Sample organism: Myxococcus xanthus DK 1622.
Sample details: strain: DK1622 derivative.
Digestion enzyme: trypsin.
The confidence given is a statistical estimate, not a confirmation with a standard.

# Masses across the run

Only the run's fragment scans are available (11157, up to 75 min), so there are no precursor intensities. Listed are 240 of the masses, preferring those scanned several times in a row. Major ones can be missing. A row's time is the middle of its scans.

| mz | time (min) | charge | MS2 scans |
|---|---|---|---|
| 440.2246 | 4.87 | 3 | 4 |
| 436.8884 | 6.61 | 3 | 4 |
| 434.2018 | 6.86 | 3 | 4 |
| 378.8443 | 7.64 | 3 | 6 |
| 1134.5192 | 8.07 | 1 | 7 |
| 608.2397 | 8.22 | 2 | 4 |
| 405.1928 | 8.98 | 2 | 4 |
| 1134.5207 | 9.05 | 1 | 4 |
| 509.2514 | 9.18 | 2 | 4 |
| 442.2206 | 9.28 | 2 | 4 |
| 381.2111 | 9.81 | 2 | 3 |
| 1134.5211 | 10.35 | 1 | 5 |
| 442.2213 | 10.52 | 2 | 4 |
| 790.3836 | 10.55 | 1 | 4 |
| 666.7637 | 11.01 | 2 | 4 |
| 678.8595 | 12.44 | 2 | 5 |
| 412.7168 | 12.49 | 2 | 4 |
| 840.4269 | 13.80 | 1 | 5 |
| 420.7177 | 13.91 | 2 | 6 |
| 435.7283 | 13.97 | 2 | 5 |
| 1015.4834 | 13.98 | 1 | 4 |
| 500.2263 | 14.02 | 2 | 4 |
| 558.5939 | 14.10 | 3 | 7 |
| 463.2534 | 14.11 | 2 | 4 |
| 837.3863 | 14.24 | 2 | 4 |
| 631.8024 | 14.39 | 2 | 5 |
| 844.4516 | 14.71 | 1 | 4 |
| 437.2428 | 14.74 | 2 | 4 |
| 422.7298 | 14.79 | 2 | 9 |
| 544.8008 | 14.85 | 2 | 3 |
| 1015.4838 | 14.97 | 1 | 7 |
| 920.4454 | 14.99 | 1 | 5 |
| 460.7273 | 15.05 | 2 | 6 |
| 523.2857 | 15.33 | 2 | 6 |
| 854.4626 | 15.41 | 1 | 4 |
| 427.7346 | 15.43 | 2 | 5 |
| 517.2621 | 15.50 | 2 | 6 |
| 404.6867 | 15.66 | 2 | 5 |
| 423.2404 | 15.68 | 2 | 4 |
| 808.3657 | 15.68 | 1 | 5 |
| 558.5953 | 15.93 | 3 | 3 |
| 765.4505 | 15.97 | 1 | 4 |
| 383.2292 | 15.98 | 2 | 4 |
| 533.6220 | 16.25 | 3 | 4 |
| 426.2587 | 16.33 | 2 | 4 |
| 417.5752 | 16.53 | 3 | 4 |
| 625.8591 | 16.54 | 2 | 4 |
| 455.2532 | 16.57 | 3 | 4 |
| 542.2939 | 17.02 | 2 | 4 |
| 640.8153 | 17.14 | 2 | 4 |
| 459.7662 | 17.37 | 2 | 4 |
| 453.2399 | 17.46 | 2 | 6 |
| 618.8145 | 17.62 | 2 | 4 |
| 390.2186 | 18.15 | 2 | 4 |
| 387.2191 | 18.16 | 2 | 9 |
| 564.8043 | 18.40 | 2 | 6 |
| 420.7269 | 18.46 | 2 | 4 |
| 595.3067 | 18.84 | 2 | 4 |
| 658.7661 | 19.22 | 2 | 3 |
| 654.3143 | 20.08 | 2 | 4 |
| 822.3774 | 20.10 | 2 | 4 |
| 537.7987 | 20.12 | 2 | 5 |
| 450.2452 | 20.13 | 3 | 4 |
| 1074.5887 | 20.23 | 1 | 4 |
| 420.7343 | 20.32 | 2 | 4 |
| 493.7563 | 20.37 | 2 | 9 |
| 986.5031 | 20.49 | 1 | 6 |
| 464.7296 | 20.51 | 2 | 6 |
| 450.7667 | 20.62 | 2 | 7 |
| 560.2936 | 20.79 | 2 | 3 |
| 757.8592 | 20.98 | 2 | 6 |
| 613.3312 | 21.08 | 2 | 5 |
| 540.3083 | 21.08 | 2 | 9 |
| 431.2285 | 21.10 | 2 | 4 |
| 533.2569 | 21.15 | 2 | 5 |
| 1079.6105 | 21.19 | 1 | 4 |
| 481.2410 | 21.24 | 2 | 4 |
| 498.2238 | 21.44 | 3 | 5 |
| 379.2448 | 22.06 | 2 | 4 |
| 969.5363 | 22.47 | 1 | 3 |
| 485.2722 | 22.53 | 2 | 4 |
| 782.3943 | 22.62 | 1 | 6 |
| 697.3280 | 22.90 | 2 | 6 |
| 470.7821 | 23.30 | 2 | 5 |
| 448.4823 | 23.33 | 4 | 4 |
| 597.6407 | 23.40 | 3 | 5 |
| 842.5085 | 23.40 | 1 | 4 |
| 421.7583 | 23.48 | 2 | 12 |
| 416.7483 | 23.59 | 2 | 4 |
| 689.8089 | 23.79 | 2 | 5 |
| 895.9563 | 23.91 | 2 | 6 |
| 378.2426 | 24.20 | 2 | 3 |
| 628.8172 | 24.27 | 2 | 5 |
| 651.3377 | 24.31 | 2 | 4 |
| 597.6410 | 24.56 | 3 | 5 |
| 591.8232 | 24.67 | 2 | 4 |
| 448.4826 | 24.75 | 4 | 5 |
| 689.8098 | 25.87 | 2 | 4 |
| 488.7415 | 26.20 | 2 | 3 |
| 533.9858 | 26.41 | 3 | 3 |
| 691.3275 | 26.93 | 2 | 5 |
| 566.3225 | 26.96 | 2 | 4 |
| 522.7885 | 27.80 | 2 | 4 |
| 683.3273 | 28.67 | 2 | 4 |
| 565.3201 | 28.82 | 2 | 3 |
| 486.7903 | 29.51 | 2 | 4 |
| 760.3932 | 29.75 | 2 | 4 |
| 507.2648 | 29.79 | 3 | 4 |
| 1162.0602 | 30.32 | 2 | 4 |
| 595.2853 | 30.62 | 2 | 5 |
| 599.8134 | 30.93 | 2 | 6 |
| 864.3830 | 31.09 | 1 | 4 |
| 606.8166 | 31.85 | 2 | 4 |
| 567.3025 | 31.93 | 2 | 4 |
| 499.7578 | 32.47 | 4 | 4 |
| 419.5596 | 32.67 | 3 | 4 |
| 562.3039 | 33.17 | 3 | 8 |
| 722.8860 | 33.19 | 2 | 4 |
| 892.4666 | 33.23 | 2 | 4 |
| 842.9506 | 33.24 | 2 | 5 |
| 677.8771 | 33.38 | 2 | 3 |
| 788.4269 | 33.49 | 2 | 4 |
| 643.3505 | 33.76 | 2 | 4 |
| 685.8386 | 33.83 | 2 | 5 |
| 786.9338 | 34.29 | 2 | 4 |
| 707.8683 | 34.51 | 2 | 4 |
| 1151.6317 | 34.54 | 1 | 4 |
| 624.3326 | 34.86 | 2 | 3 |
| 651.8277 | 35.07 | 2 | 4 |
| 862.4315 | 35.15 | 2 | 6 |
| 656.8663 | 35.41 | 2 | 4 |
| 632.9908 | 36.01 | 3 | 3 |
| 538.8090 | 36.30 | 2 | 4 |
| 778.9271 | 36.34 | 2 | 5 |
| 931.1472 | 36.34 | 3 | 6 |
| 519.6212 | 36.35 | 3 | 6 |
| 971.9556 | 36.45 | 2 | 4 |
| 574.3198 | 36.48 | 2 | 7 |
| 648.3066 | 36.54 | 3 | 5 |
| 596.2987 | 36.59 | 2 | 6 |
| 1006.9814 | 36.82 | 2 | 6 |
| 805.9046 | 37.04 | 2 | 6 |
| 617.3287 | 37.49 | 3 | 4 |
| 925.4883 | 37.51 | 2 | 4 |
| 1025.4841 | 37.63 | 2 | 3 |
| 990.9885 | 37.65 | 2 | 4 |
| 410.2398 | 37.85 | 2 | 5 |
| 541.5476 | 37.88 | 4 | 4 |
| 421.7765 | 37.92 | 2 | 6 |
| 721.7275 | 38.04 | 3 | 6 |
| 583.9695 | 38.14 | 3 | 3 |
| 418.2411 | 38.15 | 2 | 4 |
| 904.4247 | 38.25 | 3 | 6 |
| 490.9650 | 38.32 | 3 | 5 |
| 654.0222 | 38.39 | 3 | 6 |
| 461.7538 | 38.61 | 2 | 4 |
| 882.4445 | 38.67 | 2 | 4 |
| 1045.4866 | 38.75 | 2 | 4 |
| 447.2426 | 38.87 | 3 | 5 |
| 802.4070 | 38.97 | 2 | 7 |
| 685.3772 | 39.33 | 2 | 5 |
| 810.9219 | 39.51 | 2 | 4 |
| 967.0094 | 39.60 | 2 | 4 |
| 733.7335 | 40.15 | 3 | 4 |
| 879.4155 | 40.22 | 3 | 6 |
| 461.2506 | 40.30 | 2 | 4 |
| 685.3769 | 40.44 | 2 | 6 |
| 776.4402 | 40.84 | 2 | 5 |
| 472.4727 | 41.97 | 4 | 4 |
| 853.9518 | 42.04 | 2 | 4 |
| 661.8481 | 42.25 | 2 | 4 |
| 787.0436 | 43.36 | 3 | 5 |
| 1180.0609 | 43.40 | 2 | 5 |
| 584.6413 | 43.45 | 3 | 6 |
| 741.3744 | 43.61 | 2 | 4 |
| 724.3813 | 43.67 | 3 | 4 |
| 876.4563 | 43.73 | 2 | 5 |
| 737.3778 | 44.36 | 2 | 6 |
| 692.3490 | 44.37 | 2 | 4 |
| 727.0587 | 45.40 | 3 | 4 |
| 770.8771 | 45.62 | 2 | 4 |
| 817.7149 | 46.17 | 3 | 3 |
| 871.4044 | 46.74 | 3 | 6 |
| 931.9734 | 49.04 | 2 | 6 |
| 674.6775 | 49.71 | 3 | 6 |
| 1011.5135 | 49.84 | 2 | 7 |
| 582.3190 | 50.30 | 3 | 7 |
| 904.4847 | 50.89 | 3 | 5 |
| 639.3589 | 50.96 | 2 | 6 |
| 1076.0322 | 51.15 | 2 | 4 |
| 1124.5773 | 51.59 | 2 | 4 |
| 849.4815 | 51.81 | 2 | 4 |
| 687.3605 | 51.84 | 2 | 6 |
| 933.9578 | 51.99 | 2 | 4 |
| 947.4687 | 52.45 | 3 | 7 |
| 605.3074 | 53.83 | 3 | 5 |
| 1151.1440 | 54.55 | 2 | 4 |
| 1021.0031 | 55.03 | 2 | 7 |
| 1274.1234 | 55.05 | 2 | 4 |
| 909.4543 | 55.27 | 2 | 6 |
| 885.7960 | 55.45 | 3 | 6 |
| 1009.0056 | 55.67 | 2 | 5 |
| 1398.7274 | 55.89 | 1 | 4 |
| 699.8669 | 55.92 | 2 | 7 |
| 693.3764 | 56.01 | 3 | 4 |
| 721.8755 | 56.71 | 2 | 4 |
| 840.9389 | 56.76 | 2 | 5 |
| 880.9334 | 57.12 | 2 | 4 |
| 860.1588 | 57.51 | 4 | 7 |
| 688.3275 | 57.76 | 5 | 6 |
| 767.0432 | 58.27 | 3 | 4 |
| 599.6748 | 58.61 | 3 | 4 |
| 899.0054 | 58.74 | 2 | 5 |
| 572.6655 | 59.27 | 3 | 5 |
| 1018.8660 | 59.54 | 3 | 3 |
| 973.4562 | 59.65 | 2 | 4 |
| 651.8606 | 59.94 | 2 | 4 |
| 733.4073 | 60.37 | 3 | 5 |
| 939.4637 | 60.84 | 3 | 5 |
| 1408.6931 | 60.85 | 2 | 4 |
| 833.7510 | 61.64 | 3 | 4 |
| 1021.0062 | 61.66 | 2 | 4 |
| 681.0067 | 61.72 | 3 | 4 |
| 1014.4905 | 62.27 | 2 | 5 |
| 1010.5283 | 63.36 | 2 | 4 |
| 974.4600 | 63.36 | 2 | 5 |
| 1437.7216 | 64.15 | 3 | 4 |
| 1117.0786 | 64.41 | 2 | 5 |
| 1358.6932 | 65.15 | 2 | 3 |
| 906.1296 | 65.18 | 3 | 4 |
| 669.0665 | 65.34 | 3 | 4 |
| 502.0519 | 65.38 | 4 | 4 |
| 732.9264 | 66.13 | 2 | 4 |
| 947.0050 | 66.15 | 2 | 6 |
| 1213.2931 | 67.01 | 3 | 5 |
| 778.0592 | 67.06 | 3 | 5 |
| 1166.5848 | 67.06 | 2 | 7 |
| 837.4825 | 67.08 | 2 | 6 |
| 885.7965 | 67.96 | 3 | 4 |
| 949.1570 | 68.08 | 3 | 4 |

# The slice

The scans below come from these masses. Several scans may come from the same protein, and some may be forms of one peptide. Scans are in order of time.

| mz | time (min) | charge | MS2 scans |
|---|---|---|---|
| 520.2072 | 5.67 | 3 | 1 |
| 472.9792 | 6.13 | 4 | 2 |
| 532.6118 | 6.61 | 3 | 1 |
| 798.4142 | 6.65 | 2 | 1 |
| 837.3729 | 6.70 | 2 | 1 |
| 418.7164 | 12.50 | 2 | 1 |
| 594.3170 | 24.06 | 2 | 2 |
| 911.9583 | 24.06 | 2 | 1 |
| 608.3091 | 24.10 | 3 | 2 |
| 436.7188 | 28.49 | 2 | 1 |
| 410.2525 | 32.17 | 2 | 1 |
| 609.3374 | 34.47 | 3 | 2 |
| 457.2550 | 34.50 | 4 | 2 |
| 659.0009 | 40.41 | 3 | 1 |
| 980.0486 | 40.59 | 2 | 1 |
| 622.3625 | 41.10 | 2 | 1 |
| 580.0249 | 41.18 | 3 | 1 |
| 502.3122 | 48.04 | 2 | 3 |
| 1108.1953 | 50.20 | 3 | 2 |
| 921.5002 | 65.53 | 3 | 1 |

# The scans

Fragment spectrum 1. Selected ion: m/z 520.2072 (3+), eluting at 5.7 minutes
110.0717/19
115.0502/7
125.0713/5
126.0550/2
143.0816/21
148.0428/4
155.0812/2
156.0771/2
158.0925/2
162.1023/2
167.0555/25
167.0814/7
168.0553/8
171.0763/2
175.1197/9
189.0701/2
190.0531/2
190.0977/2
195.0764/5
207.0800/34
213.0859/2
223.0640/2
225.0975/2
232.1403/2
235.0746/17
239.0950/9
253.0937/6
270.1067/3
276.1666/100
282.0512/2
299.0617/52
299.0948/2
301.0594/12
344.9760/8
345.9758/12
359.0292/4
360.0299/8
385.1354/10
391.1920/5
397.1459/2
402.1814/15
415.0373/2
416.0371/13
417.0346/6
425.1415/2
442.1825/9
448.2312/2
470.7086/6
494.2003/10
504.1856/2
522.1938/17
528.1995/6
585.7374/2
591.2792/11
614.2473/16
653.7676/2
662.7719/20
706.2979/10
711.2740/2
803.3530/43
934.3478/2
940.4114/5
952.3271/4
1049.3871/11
Fragment ions: 175.1197 -> y1 +R; 276.1666 -> y2 +T; 391.1920 -> y3 +D; 591.2792 -> y5 +AE; 706.2979 -> y6 +D; 803.3530 -> y7 +P; 402.1814 -> y7^2; 940.4114 -> y8 +H; 470.7086 -> y8^2; 585.7374 -> y10^2 +DD; 614.2473 -> y11^2 +G; 662.7719 -> y12^2 +P; 442.1825 -> y12^3; 235.0746 -> b2 +M[+15.9949]S; 158.0925 -> y1-NH3; 653.7676 -> y12-H2O^2; 171.0763 -> b2-CH4SO; 207.0800 -> a2; 155.0812 -> internal-PG; 213.0859 -> internal-PD; 225.0975 -> internal-DH-CO; 253.0937 -> internal-DH; 270.1067 -> internal-PGD; 385.1354 -> internal-PGDD; 425.1415 -> internal-GDDH; 522.1938 -> internal-PGDDH; 110.0717 -> immonium H
Assignment: M[+15.9949]SPGDDHPDAEDTR [almost certain]
Source protein: Membrane protein insertase YidC (yidC, Q1CVG1)

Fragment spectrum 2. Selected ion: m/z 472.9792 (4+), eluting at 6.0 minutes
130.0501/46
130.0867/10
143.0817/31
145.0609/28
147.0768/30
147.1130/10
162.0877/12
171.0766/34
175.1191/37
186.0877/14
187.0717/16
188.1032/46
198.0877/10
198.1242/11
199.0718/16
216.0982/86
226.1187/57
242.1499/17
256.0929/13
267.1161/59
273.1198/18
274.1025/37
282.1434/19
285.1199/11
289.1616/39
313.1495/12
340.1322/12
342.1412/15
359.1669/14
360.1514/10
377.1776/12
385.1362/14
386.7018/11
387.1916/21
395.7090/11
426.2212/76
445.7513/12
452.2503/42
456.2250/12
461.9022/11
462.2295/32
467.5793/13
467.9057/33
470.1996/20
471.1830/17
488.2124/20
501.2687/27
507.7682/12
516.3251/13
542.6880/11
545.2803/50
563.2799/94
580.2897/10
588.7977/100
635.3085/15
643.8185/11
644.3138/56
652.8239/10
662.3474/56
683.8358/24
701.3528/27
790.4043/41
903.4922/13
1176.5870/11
Fragment ions: 175.1191 -> y1 +R; 289.1616 -> y2 +N; 426.2212 -> y3 +H; 563.2799 -> y4 +H; 282.1434 -> y4^2; 662.3474 -> y5 +V; 790.4043 -> y6 +Q; 395.7090 -> y6^2; 903.4922 -> y7 +L; 452.2503 -> y7^2; 545.2803 -> y9^2 +GE; 1176.5870 -> y10 +S; 588.7977 -> y10^2; 652.8239 -> y11^2 +Q; 701.3528 -> y12^2 +P; 467.9057 -> y12^3; 216.0982 -> b2 +NT; 360.1514 -> b4 +SG; 488.2124 -> b5 +Q; 387.1916 -> y6-NH3^2; 507.7682 -> y8-H2O^2; 580.2897 -> y10-NH3^2; 643.8185 -> y11-H2O^2; 644.3138 -> y11-NH3^2; 198.0877 -> b2-H2O; 199.0718 -> b2-NH3; 285.1199 -> b3-H2O; 342.1412 -> b4-H2O; 470.1996 -> b5-H2O; 471.1830 -> b5-NH3; 188.1032 -> a2; 145.0609 -> internal-SG; 186.0877 -> internal-GQ; 187.0717 -> internal-GE; 198.1242 -> internal-QP-CO; 226.1187 -> internal-QP; 242.1499 -> internal-LQ; 256.0929 -> internal-SGE-H2O; 273.1198 -> internal-SGQ; 274.1025 -> internal-SGE; 313.1495 -> internal-PQS
Assignment: NTSGQPQSGELQVHHNR [almost certain]
Source protein: Membrane protein insertase YidC (yidC, Q1CVG1)

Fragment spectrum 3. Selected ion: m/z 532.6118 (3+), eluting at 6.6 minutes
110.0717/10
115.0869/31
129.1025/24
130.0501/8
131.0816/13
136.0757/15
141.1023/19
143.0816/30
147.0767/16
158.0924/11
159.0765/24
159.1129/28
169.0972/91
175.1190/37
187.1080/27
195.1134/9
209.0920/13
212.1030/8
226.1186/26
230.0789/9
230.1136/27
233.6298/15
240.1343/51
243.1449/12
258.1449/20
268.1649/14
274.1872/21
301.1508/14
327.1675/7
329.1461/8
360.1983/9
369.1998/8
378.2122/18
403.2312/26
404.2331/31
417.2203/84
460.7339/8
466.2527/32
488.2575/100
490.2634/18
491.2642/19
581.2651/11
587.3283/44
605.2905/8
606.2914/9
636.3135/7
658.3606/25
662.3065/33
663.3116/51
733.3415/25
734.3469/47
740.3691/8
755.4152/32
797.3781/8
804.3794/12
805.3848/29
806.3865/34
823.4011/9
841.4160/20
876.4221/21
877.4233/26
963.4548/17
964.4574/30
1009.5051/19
Fragment ions: 175.1190 -> y1 +R; 360.1983 -> y4 +AGG; 417.2203 -> y5 +G; 488.2575 -> y6 +A; 587.3283 -> y7 +V; 658.3606 -> y8 +A; 755.4152 -> y9 +P; 378.2122 -> y9^2; 243.1449 -> b2 +NK; 740.3691 -> b8; 841.4160 -> b9 +T; 1009.5051 -> b11 +PA; 158.0924 -> y1-NH3; 226.1186 -> b2-NH3; 823.4011 -> b9-H2O; 460.7339 -> b10-H2O^2; 268.1649 -> internal-PAV; 327.1675 -> internal-PQT
Assignment: NKPQTGGGTPAVAGAGGR [almost certain]
Source protein: Membrane protein insertase YidC (yidC, Q1CVG1)

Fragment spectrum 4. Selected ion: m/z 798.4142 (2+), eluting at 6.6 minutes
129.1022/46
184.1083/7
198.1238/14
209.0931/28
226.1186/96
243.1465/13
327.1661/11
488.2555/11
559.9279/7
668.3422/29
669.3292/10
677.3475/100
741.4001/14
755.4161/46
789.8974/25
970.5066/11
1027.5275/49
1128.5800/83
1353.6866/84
The same neutral mass as scan 3, at another charge and at about the same time. Recurring here: scan 3's b2, y6 and y9.
Fragment ions: 488.2555 -> y6; 755.4161 -> y9 +PAV; 970.5066 -> y12 +GGT; 1027.5275 -> y13 +G; 1128.5800 -> y14 +T; 1353.6866 -> y16 +PQ; 677.3475 -> y16^2; 741.4001 -> y17^2 +K; 243.1465 -> b2 +NK; 668.3422 -> y16-H2O^2; 226.1186 -> b2-NH3; 789.8974 -> precursor-NH3^2; 327.1661 -> internal-PQT
Assignment: NKPQTGGGTPAVAGAGGR [highly likely]
Source protein: Membrane protein insertase YidC (yidC, Q1CVG1)

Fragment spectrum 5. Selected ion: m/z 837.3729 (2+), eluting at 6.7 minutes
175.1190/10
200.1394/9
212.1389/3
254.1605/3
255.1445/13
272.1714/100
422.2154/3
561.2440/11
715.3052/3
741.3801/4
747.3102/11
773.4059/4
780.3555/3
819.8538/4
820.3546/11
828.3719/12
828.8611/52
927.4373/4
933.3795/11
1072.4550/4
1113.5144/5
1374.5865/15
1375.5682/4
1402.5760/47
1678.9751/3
Fragment ions: 175.1190 -> y1 +R; 272.1714 -> y2 +P; 561.2440 -> y4 +C[+57.0215]E; 747.3102 -> y6 +GE; 933.3795 -> y8 +GE; 780.3555 -> y13^2; 422.2154 -> b4; 741.3801 -> b6 +YR; 927.4373 -> b8 +GE; 1113.5144 -> b10 +GE; 1402.5760 -> b12 +C[+57.0215]E; 254.1605 -> y2-H2O; 255.1445 -> y2-NH3; 1072.4550 -> y9-NH3; 715.3052 -> y12-NH3^2; 200.1394 -> a2; 1374.5865 -> a12; 828.3719 -> precursor-H2O^2; 828.8611 -> precursor-NH3^2
Assignment: NLGHYRGEGEC[+57.0215]EPR [almost certain]
Source protein: Lipoprotein (MXAN_7333, Q1CVX7)

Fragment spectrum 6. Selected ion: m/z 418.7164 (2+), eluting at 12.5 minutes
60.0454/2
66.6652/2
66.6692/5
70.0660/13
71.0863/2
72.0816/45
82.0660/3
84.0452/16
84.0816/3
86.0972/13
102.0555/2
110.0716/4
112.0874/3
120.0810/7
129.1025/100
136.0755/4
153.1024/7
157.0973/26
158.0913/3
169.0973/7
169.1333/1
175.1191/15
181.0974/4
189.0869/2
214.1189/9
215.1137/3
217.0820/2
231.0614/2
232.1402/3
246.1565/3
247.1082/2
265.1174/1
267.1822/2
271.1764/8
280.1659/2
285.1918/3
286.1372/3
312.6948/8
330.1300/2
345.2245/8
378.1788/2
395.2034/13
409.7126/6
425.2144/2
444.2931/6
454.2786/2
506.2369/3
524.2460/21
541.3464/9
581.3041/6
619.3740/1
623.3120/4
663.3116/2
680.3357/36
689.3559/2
Fragment ions: 175.1191 -> y1 +R; 232.1402 -> y2 +G; 395.2034 -> y3 +Y; 524.2460 -> y4 +E; 623.3120 -> y5 +V; 680.3357 -> y6 +G; 157.0973 -> b2 +GV; 214.1189 -> b3 +G; 158.0913 -> y1-NH3; 215.1137 -> y2-NH3; 378.1788 -> y3-NH3; 506.2369 -> y4-H2O; 663.3116 -> y6-NH3; 129.1025 -> a2; 409.7126 -> precursor-H2O^2; 286.1372 -> internal-GVE; 72.0816 -> immonium V; 84.0452 -> immonium E-H2O; 102.0555 -> immonium E; 112.0874 -> immonium R-NH3; 136.0755 -> immonium Y
Assignment: GVGVEYGR [almost certain]
Source protein: PEGA domain-containing protein (MXAN_4589, Q1D3L6)

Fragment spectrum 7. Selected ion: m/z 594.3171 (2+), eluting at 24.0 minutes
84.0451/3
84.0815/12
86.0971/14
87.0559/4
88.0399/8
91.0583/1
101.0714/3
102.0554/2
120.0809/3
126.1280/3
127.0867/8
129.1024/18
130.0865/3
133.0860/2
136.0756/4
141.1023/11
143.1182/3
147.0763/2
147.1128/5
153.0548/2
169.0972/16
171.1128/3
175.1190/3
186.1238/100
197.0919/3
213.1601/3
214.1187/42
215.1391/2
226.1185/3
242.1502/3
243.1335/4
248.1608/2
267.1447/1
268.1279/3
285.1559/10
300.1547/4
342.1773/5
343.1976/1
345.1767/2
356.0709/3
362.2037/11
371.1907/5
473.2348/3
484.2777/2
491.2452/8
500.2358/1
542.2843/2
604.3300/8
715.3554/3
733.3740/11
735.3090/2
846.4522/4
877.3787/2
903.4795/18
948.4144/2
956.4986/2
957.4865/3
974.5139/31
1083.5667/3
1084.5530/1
Fragment ions: 147.1128 -> y1 +K; 248.1608 -> y2 +T; 362.2037 -> y3 +N; 491.2452 -> y4 +E; 604.3300 -> y5 +I; 733.3740 -> y6 +E; 846.4522 -> y7 +I; 903.4795 -> y8 +G; 974.5139 -> y9 +A; 214.1187 -> b2 +NV; 285.1559 -> b3 +A; 342.1773 -> b4 +G; 129.1024 -> y1-H2O; 130.0865 -> y1-NH3; 345.1767 -> y3-NH3; 473.2348 -> y4-H2O; 715.3554 -> y6-H2O; 956.4986 -> y9-H2O; 957.4865 -> y9-NH3; 197.0919 -> b2-NH3; 267.1447 -> b3-H2O; 268.1279 -> b3-NH3; 87.0559 -> a1; 186.1238 -> a2; 143.1182 -> internal-VA-CO; 171.1128 -> internal-VA; 215.1391 -> internal-IE-CO; 242.1502 -> internal-AGI; 243.1335 -> internal-IE; 300.1547 -> internal-GIE; 371.1907 -> internal-AGIE; 84.0451 -> immonium E-H2O; 84.0815 -> immonium K-NH3; 86.0971 -> immonium L/I; 102.0554 -> immonium E
Assignment: NVAGIEIENTK [almost certain]
Source protein: Right handed beta helix domain-containing protein (MXAN_7112, Q1CWJ8)

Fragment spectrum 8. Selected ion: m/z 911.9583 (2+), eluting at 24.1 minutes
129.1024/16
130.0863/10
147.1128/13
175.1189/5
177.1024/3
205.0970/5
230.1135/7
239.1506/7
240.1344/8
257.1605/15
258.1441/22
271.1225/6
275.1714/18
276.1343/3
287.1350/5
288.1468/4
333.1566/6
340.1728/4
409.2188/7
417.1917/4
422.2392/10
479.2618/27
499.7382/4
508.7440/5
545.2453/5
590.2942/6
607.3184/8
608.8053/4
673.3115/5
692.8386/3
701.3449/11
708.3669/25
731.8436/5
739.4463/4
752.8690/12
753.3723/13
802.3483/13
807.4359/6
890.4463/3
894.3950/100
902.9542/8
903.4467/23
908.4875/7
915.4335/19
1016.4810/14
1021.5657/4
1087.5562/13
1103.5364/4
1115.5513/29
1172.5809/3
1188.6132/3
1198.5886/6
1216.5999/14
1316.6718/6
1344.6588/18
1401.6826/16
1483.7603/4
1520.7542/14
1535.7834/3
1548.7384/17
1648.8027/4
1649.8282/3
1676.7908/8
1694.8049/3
Fragment ions: 147.1128 -> y1 +K; 275.1714 -> y2 +Q; 422.2392 -> y3 +F; 479.2618 -> y4 +G; 607.3184 -> y5 +Q; 708.3669 -> y6 +T; 807.4359 -> y7 +V; 908.4875 -> y8 +T; 1021.5657 -> y9 +L; 1535.7834 -> y13; 288.1468 -> b2 +MR; 417.1917 -> b3 +E; 545.2453 -> b4 +Q; 673.3115 -> b5 +Q; 802.3483 -> b6 +E; 915.4335 -> b7 +L; 1016.4810 -> b8 +T; 508.7440 -> b8^2; 1115.5513 -> b9 +V; 1216.5999 -> b10 +T; 608.8053 -> b10^2; 1344.6588 -> b11 +Q; 1401.6826 -> b12 +G; 701.3449 -> b12^2; 1548.7384 -> b13 +F; 1676.7908 -> b14 +Q; 129.1024 -> y1-H2O; 130.0863 -> y1-NH3; 257.1605 -> y2-H2O; 258.1441 -> y2-NH3; 590.2942 -> y5-NH3; 271.1225 -> b2-NH3; 499.7382 -> b8-H2O^2; 1198.5886 -> b10-H2O; 692.8386 -> b12-NH3^2; 1087.5562 -> a9; 1520.7542 -> a13; 1648.8027 -> a14; 902.9542 -> precursor-H2O^2; 903.4467 -> precursor-NH3^2; 177.1024 -> internal-GF-CO; 205.0970 -> internal-GF; 230.1135 -> internal-TQ; 276.1343 -> internal-FQ; 287.1350 -> internal-TQG; 333.1566 -> internal-QGF
Assignment: MREQQELTVTQGFQK [almost certain]
Source protein: Membrane protein insertase YidC (yidC, Q1CVG1)

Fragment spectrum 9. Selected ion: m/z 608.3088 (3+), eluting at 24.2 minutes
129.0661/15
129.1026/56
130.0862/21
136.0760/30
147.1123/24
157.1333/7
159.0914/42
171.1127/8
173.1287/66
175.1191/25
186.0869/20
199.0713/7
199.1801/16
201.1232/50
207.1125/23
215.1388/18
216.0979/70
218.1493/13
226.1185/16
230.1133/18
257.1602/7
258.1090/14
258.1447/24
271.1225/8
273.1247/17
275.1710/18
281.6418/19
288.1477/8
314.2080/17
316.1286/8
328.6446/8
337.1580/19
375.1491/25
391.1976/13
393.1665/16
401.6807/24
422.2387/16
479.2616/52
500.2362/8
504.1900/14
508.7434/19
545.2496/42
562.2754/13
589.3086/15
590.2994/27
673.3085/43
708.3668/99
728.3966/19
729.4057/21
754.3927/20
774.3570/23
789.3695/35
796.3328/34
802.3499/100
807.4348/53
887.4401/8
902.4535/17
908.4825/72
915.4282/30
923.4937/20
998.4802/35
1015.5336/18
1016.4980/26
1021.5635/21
The same neutral mass as scan 8, in a different charge state and at about the same time. The peaks in common include that scan's y1, y2, y3, y4, y6, y7, y8 and y9.
Fragment ions: 147.1123 -> y1 +K; 275.1710 -> y2 +Q; 422.2387 -> y3 +F; 479.2616 -> y4 +G; 708.3668 -> y6 +TQ; 807.4348 -> y7 +V; 908.4825 -> y8 +T; 1021.5635 -> y9 +L; 288.1477 -> b2 +MR; 545.2496 -> b4 +EQ; 273.1247 -> b4^2; 673.3085 -> b5 +Q; 337.1580 -> b5^2; 802.3499 -> b6 +E; 401.6807 -> b6^2; 915.4282 -> b7 +L; 508.7434 -> b8^2 +T; 129.1026 -> y1-H2O; 130.0862 -> y1-NH3; 257.1602 -> y2-H2O; 258.1447 -> y2-NH3; 590.2994 -> y5-NH3; 271.1225 -> b2-NH3; 328.6446 -> b5-NH3^2; 393.1665 -> b6-NH3^2; 998.4802 -> b8-H2O; 500.2362 -> b8-NH3^2; 774.3570 -> a6; 887.4401 -> a7; 173.1287 -> internal-TV-CO; 186.0869 -> internal-QG; 201.1232 -> internal-TV; 215.1388 -> internal-LT; 230.1133 -> internal-TQ; 258.1090 -> internal-EQ; 314.2080 -> internal-LTV
Assignment: MREQQELTVTQGFQK [almost certain]
Source protein: Membrane protein insertase YidC (yidC, Q1CVG1)

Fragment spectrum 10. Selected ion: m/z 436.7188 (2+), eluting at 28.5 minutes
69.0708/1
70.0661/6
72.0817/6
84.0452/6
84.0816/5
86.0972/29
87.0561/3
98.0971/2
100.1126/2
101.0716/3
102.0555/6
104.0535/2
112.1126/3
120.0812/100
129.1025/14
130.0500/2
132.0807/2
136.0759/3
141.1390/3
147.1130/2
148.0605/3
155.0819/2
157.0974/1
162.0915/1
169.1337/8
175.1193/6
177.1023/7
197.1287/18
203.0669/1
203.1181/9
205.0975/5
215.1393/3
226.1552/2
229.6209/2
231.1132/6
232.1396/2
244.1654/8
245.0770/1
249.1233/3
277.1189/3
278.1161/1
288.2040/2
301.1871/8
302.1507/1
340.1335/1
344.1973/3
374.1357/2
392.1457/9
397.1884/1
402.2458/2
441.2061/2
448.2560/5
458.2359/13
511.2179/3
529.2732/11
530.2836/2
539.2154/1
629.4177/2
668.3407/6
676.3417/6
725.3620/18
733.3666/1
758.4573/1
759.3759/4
Fragment ions: 147.1130 -> y1 +K; 244.1654 -> y2 +P; 301.1871 -> y3 +G; 448.2560 -> y4 +F; 668.3407 -> y6 +GY; 725.3620 -> y7 +G; 205.0975 -> b2 +FG; 129.1025 -> y1-H2O; 226.1552 -> y2-H2O; 177.1023 -> a2; 155.0819 -> internal-GP; 278.1161 -> internal-GGY; 302.1507 -> internal-FGP; 70.0661 -> immonium P; 84.0816 -> immonium K-NH3; 120.0812 -> immonium F; 136.0759 -> immonium Y
Assignment: FGGYFGPK [almost certain]
Source protein: Membrane protein insertase YidC (yidC, Q1CVG1)

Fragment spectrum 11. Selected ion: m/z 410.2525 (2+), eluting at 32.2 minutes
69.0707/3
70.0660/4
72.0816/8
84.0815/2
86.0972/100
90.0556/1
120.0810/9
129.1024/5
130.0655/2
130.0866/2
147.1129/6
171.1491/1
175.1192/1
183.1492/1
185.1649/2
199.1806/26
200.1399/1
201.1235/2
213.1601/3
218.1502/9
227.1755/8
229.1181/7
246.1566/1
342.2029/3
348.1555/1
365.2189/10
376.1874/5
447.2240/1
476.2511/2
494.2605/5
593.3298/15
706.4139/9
Fragment ions: 147.1129 -> y1 +K; 218.1502 -> y2 +A; 365.2189 -> y3 +F; 494.2605 -> y4 +E; 593.3298 -> y5 +V; 706.4139 -> y6 +L; 227.1755 -> b2 +IL; 129.1024 -> y1-H2O; 130.0866 -> y1-NH3; 200.1399 -> y2-H2O; 201.1235 -> y2-NH3; 476.2511 -> y4-H2O; 199.1806 -> a2; 185.1649 -> internal-LV-CO; 213.1601 -> internal-LV; 229.1181 -> internal-VE; 342.2029 -> internal-LVE; 348.1555 -> internal-EFA; 376.1874 -> internal-VEF; 447.2240 -> internal-VEFA; 72.0816 -> immonium V; 84.0815 -> immonium K-NH3; 86.0972 -> immonium L/I; 120.0810 -> immonium F
Assignment: ILVEFAK [almost certain]
Source protein: Large ribosomal subunit protein uL10 (rplJ, Q1D7U5)

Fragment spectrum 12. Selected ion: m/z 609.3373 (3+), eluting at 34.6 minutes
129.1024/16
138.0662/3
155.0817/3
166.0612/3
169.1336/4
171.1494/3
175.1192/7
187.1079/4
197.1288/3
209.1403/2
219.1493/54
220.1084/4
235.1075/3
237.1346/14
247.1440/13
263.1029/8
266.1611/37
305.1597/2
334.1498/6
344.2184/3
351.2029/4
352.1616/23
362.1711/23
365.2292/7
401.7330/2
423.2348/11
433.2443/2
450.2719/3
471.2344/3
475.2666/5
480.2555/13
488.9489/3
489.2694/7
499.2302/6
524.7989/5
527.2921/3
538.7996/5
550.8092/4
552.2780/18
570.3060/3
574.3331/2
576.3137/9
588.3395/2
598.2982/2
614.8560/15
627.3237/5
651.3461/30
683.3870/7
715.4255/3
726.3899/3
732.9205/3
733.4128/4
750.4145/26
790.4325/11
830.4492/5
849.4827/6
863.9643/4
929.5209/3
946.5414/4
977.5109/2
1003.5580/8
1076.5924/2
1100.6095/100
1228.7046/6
Fragment ions: 175.1192 -> y1 +R; 423.2348 -> y3 +TF; 552.2780 -> y4 +E; 651.3461 -> y5 +V; 750.4145 -> y6 +V; 849.4827 -> y7 +V; 946.5414 -> y8 +P; 1003.5580 -> y9 +G; 1100.6095 -> y10 +P; 550.8092 -> y10^2; 1228.7046 -> y11 +K; 614.8560 -> y11^2; 683.3870 -> y12^2 +H; 732.9205 -> y13^2 +V; 488.9489 -> y13^3; 790.4325 -> y14^2 +D; 527.2921 -> y14^3; 863.9643 -> y15^2 +F; 576.3137 -> y15^3; 247.1440 -> b2 +VF; 362.1711 -> b3 +D; 598.2982 -> b5 +VH; 726.3899 -> b6 +K; 1076.5924 -> b10; 538.7996 -> b10^2; 305.1597 -> y2-NH3; 480.2555 -> b9-H2O^2; 219.1493 -> a2; 570.3060 -> a5; 155.0817 -> internal-PG; 169.1336 -> internal-PV-CO; 197.1288 -> internal-PV; 209.1403 -> internal-VH-CO; 235.1075 -> internal-FD-CO; 237.1346 -> internal-VH; 263.1029 -> internal-FD; 266.1611 -> internal-HK; 351.2029 -> internal-PGPV; 352.1616 -> internal-DVH; 365.2292 -> internal-VHK; 450.2719 -> internal-PGPVV; 499.2302 -> internal-FDVH
Assignment: VFDVHKPGPVVVETFR [almost certain]
Source protein: Lipoprotein (MXAN_7333, Q1CVX7)

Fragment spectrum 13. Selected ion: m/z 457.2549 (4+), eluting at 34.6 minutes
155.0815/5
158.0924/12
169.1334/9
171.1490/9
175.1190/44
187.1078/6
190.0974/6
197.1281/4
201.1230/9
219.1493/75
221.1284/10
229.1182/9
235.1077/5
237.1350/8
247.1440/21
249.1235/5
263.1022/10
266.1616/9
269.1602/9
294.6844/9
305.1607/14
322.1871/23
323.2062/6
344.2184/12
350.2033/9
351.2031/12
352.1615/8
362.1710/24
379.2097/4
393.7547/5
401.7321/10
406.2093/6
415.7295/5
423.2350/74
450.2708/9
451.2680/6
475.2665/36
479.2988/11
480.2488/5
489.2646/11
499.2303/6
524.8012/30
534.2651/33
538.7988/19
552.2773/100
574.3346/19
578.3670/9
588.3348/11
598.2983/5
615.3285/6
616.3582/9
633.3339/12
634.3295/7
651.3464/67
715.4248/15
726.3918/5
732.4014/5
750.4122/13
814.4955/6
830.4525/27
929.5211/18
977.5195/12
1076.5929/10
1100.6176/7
Same neutral mass as scan 12, in a different charge state and at about the same time. Recurring here: scan 12's b10, b10^2, y1, y3, y4, y5, y6 and y10.
Fragment ions: 175.1190 -> y1 +R; 322.1871 -> y2 +F; 423.2350 -> y3 +T; 552.2773 -> y4 +E; 651.3464 -> y5 +V; 750.4122 -> y6 +V; 1100.6176 -> y10; 247.1440 -> b2 +VF; 362.1710 -> b3 +D; 598.2983 -> b5 +VH; 726.3918 -> b6 +K; 977.5195 -> b9 +PGP; 489.2646 -> b9^2; 1076.5929 -> b10 +V; 538.7988 -> b10^2; 588.3348 -> b11^2 +V; 158.0924 -> y1-NH3; 305.1607 -> y2-NH3; 406.2093 -> y3-NH3; 534.2651 -> y4-H2O; 633.3339 -> y5-H2O; 732.4014 -> y6-H2O; 219.1493 -> a2; 155.0815 -> internal-PG; 169.1334 -> internal-PV-CO; 197.1281 -> internal-PV; 201.1230 -> internal-VE-CO; 221.1284 -> internal-TF-CO; 229.1182 -> internal-VE; 235.1077 -> internal-FD-CO; 237.1350 -> internal-VH; 249.1235 -> internal-TF; 263.1022 -> internal-FD; 266.1616 -> internal-HK; 351.2031 -> internal-PGPV; 352.1615 -> internal-DVH; 450.2708 -> internal-PGPVV; 499.2303 -> internal-FDVH
Assignment: VFDVHKPGPVVVETFR [almost certain]
Source protein: Lipoprotein (MXAN_7333, Q1CVX7)

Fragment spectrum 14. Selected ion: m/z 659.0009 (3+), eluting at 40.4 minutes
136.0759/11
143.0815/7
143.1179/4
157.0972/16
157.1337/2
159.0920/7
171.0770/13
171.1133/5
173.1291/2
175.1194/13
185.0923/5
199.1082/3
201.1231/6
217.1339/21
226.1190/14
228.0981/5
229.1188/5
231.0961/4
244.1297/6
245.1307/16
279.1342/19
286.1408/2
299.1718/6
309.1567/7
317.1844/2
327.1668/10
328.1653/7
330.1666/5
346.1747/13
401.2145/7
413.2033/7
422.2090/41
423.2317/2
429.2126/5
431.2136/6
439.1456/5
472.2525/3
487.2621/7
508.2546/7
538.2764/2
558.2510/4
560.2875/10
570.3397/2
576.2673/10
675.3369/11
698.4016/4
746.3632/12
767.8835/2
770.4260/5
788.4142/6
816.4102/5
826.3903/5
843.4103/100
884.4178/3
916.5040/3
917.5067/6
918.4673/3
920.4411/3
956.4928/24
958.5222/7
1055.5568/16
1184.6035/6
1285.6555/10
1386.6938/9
Fragment ions: 175.1194 -> y1 +R; 423.2317 -> y3 +TF; 560.2875 -> y4 +H; 746.3632 -> y6 +GE; 843.4103 -> y7 +P; 422.2090 -> y7^2; 956.4928 -> y8 +L; 1055.5568 -> y9 +V; 1184.6035 -> y10 +E; 1285.6555 -> y11 +T; 1386.6938 -> y12 +T; 157.0972 -> b2 +VG; 244.1297 -> b3 +S; 920.4411 -> b9; 826.3903 -> y7-NH3; 413.2033 -> y7-H2O^2; 226.1190 -> b3-H2O; 327.1668 -> b4-H2O; 767.8835 -> b15-H2O^2; 171.1133 -> internal-TP-CO; 199.1082 -> internal-TP; 201.1231 -> internal-EV-CO; 217.1339 -> internal-PF-CO; 229.1188 -> internal-EV; 231.0961 -> internal-TE; 245.1307 -> internal-PF; 286.1408 -> internal-STP; 328.1653 -> internal-TPF-H2O; 330.1666 -> internal-TEV; 346.1747 -> internal-TPF; 431.2136 -> internal-TTEV; 576.2673 -> internal-PFTTE; 675.3369 -> internal-PFTTEV
Assignment: VGSTPFTTEVLPGEHTFR [almost certain]
Source protein: PEGA domain-containing protein (MXAN_4589, Q1D3L6)

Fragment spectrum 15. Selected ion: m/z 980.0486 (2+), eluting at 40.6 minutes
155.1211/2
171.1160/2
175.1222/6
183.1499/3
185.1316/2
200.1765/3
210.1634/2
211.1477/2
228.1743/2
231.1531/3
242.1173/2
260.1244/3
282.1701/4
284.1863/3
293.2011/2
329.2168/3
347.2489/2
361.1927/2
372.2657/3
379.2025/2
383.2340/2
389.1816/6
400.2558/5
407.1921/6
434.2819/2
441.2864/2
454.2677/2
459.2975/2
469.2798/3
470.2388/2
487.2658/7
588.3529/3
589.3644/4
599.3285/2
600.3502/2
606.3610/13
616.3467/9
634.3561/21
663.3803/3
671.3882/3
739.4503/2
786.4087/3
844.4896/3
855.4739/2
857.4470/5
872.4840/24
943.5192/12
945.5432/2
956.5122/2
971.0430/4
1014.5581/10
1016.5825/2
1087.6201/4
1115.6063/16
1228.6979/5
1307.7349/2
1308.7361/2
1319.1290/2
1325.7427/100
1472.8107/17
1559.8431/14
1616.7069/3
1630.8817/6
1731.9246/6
Fragment ions: 175.1222 -> y1 +R; 589.3644 -> y5; 872.4840 -> y8 +PGE; 943.5192 -> y9 +A; 1014.5581 -> y10 +A; 1115.6063 -> y11 +T; 1228.6979 -> y12 +I; 1325.7427 -> y13 +P; 663.3803 -> y13^2; 1472.8107 -> y14 +F; 1559.8431 -> y15 +S; 1630.8817 -> y16 +A; 1731.9246 -> y17 +T; 228.1743 -> b2 +KV; 329.2168 -> b3 +T; 400.2558 -> b4 +A; 634.3561 -> b6 +SF; 844.4896 -> b8 +PI; 945.5432 -> b9 +T; 1016.5825 -> b10 +A; 1087.6201 -> b11 +A; 1307.7349 -> y13-H2O; 210.1634 -> b2-H2O; 211.1477 -> b2-NH3; 383.2340 -> b4-NH3; 469.2798 -> b5-H2O; 616.3467 -> b6-H2O; 200.1765 -> a2; 606.3610 -> a6; 971.0430 -> precursor-H2O^2; 260.1244 -> internal-TAS; 407.1921 -> internal-TASF; 454.2677 -> internal-PITAA; 1308.7361 -> y13-H2O M+1
Assignment: KVTASFPITAAPGETVTLR [almost certain]
Source protein: Membrane protein insertase YidC (yidC, Q1CVG1)

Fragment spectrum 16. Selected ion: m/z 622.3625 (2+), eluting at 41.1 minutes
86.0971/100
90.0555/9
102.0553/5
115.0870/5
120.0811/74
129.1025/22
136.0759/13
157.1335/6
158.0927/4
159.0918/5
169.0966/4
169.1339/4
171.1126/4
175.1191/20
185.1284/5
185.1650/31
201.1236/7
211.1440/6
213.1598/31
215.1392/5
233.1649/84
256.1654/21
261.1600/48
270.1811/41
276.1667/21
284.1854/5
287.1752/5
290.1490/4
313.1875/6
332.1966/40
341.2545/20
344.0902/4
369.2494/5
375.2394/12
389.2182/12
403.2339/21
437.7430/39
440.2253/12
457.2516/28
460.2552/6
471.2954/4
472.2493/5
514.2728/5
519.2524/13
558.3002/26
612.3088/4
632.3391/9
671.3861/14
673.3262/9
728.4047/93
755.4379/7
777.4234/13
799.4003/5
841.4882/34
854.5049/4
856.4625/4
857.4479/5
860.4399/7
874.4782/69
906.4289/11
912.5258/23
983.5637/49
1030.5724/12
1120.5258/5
Fragment ions: 175.1191 -> y1 +R; 457.2516 -> y4 +PGQ; 558.3002 -> y5 +T; 671.3861 -> y6 +I; 728.4047 -> y7 +G; 841.4882 -> y8 +L; 912.5258 -> y9 +A; 983.5637 -> y10 +A; 261.1600 -> b2 +FI; 332.1966 -> b3 +A; 403.2339 -> b4 +A; 158.0927 -> y1-NH3; 440.2253 -> y4-NH3; 233.1649 -> a2; 375.2394 -> a4; 157.1335 -> internal-IA-CO; 171.1126 -> internal-LG; 185.1284 -> internal-IA; 215.1392 -> internal-IT; 256.1654 -> internal-IAA; 313.1875 -> internal-AALG; 369.2494 -> internal-IAAL; 86.0971 -> immonium L/I; 120.0811 -> immonium F
Assignment: FIAALGITPGQR [almost certain]
Source protein: Methyltransferase type 12 domain-containing protein (MXAN_0512, Q1DEZ2)

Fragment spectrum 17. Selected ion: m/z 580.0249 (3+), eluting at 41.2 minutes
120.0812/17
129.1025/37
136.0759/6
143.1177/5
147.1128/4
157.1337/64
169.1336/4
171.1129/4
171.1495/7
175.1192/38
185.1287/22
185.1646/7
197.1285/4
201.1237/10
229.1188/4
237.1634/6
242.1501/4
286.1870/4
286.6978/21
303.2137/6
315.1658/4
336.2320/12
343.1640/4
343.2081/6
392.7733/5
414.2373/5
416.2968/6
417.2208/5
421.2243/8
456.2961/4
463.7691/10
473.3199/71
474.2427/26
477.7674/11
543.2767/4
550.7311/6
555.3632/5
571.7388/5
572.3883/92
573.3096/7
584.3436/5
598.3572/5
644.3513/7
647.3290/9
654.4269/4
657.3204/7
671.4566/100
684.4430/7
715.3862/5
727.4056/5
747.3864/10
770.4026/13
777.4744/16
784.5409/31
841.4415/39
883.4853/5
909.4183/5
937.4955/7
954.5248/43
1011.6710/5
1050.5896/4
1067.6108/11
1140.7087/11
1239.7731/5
Fragment ions: 175.1192 -> y1 +R; 303.2137 -> y2 +K; 416.2968 -> y3 +I; 473.3199 -> y4 +G; 237.1634 -> y4^2; 572.3883 -> y5 +V; 286.6978 -> y5^2; 671.4566 -> y6 +V; 336.2320 -> y6^2; 784.5409 -> y7 +L; 392.7733 -> y7^2; 1011.6710 -> y9 +NL; 1140.7087 -> y10 +E; 1239.7731 -> y11 +V; 684.4430 -> y12^2 +K; 777.4744 -> y14^2 +GE; 185.1287 -> b2 +AI; 242.1501 -> b3 +G; 598.3572 -> b6 +EKV; 727.4056 -> b7 +E; 841.4415 -> b8 +N; 421.2243 -> b8^2; 954.5248 -> b9 +L; 477.7674 -> b9^2; 1067.6108 -> b10 +L; 286.1870 -> y2-NH3; 456.2961 -> y4-NH3; 555.3632 -> y5-NH3; 654.4269 -> y6-NH3; 937.4955 -> b9-NH3; 1050.5896 -> b10-NH3; 157.1337 -> a2; 143.1177 -> internal-IG-CO; 171.1129 -> internal-IG; 201.1237 -> internal-VE-CO; 229.1188 -> internal-VE; 315.1658 -> internal-GEK; 343.1640 -> internal-VEN; 414.2373 -> internal-GEKV
Assignment: AIGEKVENLLVVGIKR [almost certain]
Source protein: Protein transporter, outer bacterial membrane secretin (Secretin) family (MXAN_3106, Q1D7R4)

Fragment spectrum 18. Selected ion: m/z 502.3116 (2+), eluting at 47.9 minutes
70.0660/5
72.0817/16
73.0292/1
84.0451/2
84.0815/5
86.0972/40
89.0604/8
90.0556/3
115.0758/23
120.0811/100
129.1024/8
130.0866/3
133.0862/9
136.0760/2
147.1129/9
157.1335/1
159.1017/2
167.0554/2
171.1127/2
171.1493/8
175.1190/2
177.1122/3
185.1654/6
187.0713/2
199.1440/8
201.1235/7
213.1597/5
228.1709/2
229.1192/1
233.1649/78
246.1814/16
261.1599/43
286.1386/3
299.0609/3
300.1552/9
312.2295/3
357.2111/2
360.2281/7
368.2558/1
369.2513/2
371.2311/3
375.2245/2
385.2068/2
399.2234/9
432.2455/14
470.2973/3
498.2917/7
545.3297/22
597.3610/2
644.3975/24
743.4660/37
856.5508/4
Fragment ions: 147.1129 -> y1 +K; 246.1814 -> y2 +V; 375.2245 -> y3 +E; 432.2455 -> y4 +G; 545.3297 -> y5 +L; 644.3975 -> y6 +V; 743.4660 -> y7 +V; 856.5508 -> y8 +L; 261.1599 -> b2 +FL; 360.2281 -> b3 +V; 129.1024 -> y1-H2O; 130.0866 -> y1-NH3; 228.1709 -> y2-H2O; 357.2111 -> y3-H2O; 233.1649 -> a2; 171.1127 -> internal-LG; 171.1493 -> internal-VV-CO; 185.1654 -> internal-LV-CO; 187.0713 -> internal-GE; 199.1440 -> internal-VV; 201.1235 -> internal-EV-CO; 213.1597 -> internal-LV; 229.1192 -> internal-EV; 286.1386 -> internal-GEV; 300.1552 -> internal-LGE; 312.2295 -> internal-LVV; 369.2513 -> internal-VVLG; 399.2234 -> internal-VLGE; 72.0817 -> immonium V; 84.0451 -> immonium E-H2O; 84.0815 -> immonium K-NH3; 86.0972 -> immonium L/I; 120.0811 -> immonium F
Assignment: FLVVLGEVK [almost certain]
Source protein: Lipoprotein (MXAN_7333, Q1CVX7)

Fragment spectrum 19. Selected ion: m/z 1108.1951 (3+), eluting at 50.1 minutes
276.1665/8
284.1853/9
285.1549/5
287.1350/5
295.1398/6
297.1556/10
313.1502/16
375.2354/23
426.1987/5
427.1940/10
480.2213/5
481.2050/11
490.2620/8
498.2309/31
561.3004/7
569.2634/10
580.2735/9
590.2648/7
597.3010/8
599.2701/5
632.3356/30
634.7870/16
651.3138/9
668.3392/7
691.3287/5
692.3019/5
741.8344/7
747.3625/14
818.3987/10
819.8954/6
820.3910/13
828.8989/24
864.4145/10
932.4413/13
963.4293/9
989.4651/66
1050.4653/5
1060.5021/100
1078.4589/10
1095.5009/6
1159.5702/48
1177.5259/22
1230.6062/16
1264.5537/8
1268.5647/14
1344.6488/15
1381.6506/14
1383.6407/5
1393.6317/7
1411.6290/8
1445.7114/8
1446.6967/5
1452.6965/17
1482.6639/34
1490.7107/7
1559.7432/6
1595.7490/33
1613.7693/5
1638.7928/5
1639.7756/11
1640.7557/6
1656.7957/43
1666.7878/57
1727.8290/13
Fragment ions: 276.1665 -> y2 +TR; 375.2354 -> y3 +V; 490.2620 -> y4 +D; 561.3004 -> y5 +A; 632.3356 -> y6 +A; 747.3625 -> y7 +D; 818.3987 -> y8 +A; 932.4413 -> y9 +N; 989.4651 -> y10 +G; 1060.5021 -> y11 +A; 1159.5702 -> y12 +V; 1230.6062 -> y13 +A; 1344.6488 -> y14 +N; 1559.7432 -> y16 +NT; 1656.7957 -> y17 +P; 828.8989 -> y17^2; 1727.8290 -> y18 +A; 864.4145 -> y18^2; 1078.4589 -> b9; 1177.5259 -> b10 +V; 1264.5537 -> b11 +S; 1411.6290 -> b12 +F; 1482.6639 -> b13 +A; 741.8344 -> b13^2; 1595.7490 -> b14 +I; 1666.7878 -> b15 +A; 1381.6506 -> b27^2; 1638.7928 -> y17-H2O; 1639.7756 -> y17-NH3; 819.8954 -> y17-H2O^2; 820.3910 -> y17-NH3^2; 1050.4653 -> a9; 1383.6407 -> a12; 285.1549 -> internal-NAV; 287.1350 -> internal-TNA; 295.1398 -> internal-PNT-H2O; 297.1556 -> internal-PAQ; 313.1502 -> internal-PNT; 426.1987 -> internal-PAQE; 427.1940 -> internal-PNTN; 498.2309 -> internal-PNTNA; 597.3010 -> internal-PNTNAV
Assignment: DVPAQEWDHVSFAIAPNTNAVAGNADAADVTR [almost certain]
Source protein: Lipoprotein (MXAN_7333, Q1CVX7)

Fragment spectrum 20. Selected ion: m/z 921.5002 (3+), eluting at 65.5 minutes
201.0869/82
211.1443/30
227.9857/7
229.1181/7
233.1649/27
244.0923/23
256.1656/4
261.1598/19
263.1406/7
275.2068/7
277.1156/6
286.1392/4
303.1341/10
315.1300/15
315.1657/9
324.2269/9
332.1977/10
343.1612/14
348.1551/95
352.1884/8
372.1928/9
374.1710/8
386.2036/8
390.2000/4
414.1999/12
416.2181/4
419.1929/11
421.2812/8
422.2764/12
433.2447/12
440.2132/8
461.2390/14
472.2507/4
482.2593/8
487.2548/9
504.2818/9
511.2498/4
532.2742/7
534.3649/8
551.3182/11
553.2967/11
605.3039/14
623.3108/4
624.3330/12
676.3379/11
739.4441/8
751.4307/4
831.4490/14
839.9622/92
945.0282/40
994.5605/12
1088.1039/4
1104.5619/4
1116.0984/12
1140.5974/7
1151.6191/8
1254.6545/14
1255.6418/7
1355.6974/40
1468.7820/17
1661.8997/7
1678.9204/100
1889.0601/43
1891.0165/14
Fragment ions: 275.2068 -> y2 +KK; 422.2764 -> y3 +F; 551.3182 -> y4 +E; 751.4307 -> y6 +TV; 1140.5974 -> y9 +NQF; 1254.6545 -> y10 +N; 1355.6974 -> y11 +T; 1468.7820 -> y12 +I; 1678.9204 -> y14 +PL; 839.9622 -> y14^2; 1889.0601 -> y16 +PI; 945.0282 -> y16^2; 994.5605 -> y17^2 +V; 1116.0984 -> y20^2 +GGE; 1151.6191 -> y21^2 +A; 201.0869 -> b2 +AE; 348.1551 -> b3 +F; 461.2390 -> b4 +L; 532.2742 -> b5 +A; 1661.8997 -> y14-NH3; 831.4490 -> y14-NH3^2; 433.2447 -> a4; 504.2818 -> a5; 211.1443 -> internal-PI; 229.1181 -> internal-EV; 233.1649 -> internal-FL-CO; 244.0923 -> internal-GGE; 261.1598 -> internal-FL; 277.1156 -> internal-EF; 286.1392 -> internal-GEV; 315.1300 -> internal-AGGE; 324.2269 -> internal-IPL; 332.1977 -> internal-FLA; 343.1612 -> internal-GGEV; 372.1928 -> internal-EFL-H2O; 390.2000 -> internal-EFL; 421.2812 -> internal-PIPL; 534.3649 -> internal-PIPLI
Assignment: AEFLAGGEVPIPLITNNQFTVEFKK [almost certain]
Source protein: Protein transporter, outer bacterial membrane secretin (Secretin) family (MXAN_3106, Q1D7R4)

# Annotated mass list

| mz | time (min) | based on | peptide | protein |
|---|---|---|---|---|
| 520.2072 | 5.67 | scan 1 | M[+15.9949]SPGDDHPDAEDTR | yidC |
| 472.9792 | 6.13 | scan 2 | NTSGQPQSGELQVHHNR | yidC |
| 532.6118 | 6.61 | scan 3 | NKPQTGGGTPAVAGAGGR | yidC |
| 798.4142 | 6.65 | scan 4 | NKPQTGGGTPAVAGAGGR | yidC |
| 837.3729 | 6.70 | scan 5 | NLGHYRGEGEC[+57.0215]EPR | Lipoprotein (Q1CVX7) |
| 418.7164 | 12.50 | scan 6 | GVGVEYGR | PEGA domain-containing protein (Q1D3L6) |
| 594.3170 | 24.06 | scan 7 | NVAGIEIENTK | Right handed beta helix domain-containing protein (Q1CWJ8) |
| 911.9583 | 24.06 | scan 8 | MREQQELTVTQGFQK | yidC |
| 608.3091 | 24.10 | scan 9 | MREQQELTVTQGFQK | yidC |
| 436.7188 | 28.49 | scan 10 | FGGYFGPK | yidC |
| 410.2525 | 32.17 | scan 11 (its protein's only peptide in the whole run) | ILVEFAK | rplJ (rests on one peptide) |
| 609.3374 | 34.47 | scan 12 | VFDVHKPGPVVVETFR | Lipoprotein (Q1CVX7) |
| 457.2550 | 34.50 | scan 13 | VFDVHKPGPVVVETFR | Lipoprotein (Q1CVX7) |
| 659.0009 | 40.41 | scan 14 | VGSTPFTTEVLPGEHTFR | PEGA domain-containing protein (Q1D3L6) |
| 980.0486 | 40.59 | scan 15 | KVTASFPITAAPGETVTLR | yidC |
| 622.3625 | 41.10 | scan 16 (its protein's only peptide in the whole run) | FIAALGITPGQR | Methyltransferase type 12 domain-containing protein (Q1DEZ2) (rests on one peptide) |
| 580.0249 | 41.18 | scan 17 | AIGEKVENLLVVGIKR | Protein transporter, outer bacterial membrane secretin (Secretin) family (Q1D7R4) |
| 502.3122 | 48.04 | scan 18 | FLVVLGEVK | Lipoprotein (Q1CVX7) |
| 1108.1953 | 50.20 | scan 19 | DVPAQEWDHVSFAIAPNTNAVAGNADAADVTR | Lipoprotein (Q1CVX7) |
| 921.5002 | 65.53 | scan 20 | AEFLAGGEVPIPLITNNQFTVEFKK | Protein transporter, outer bacterial membrane secretin (Secretin) family (Q1D7R4) |

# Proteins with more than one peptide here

- Scans 1, 2, 3, 4, 8, 9, 10 and 15: 6 peptides of Membrane protein insertase YidC (yidC, Q1CVG1). These scans cover residues 115-129, 215-231, 264-277, 315-341 and 584-601 of its 603 residues.
- Scans 5, 12, 13, 18 and 19: 4 peptides of Lipoprotein (MXAN_7333, Q1CVX7). These scans cover residues 65-73, 89-136 and 271-284 of its 286 residues.
- Scans 6 and 14: 2 peptides of PEGA domain-containing protein (MXAN_4589, Q1D3L6). These scans cover residues 259-276 and 441-448 of its 593 residues.
- Scans 17 and 20: 2 peptides of Protein transporter, outer bacterial membrane secretin (Secretin) family (MXAN_3106, Q1D7R4). These scans cover residues 211-226 and 314-338 of its 482 residues.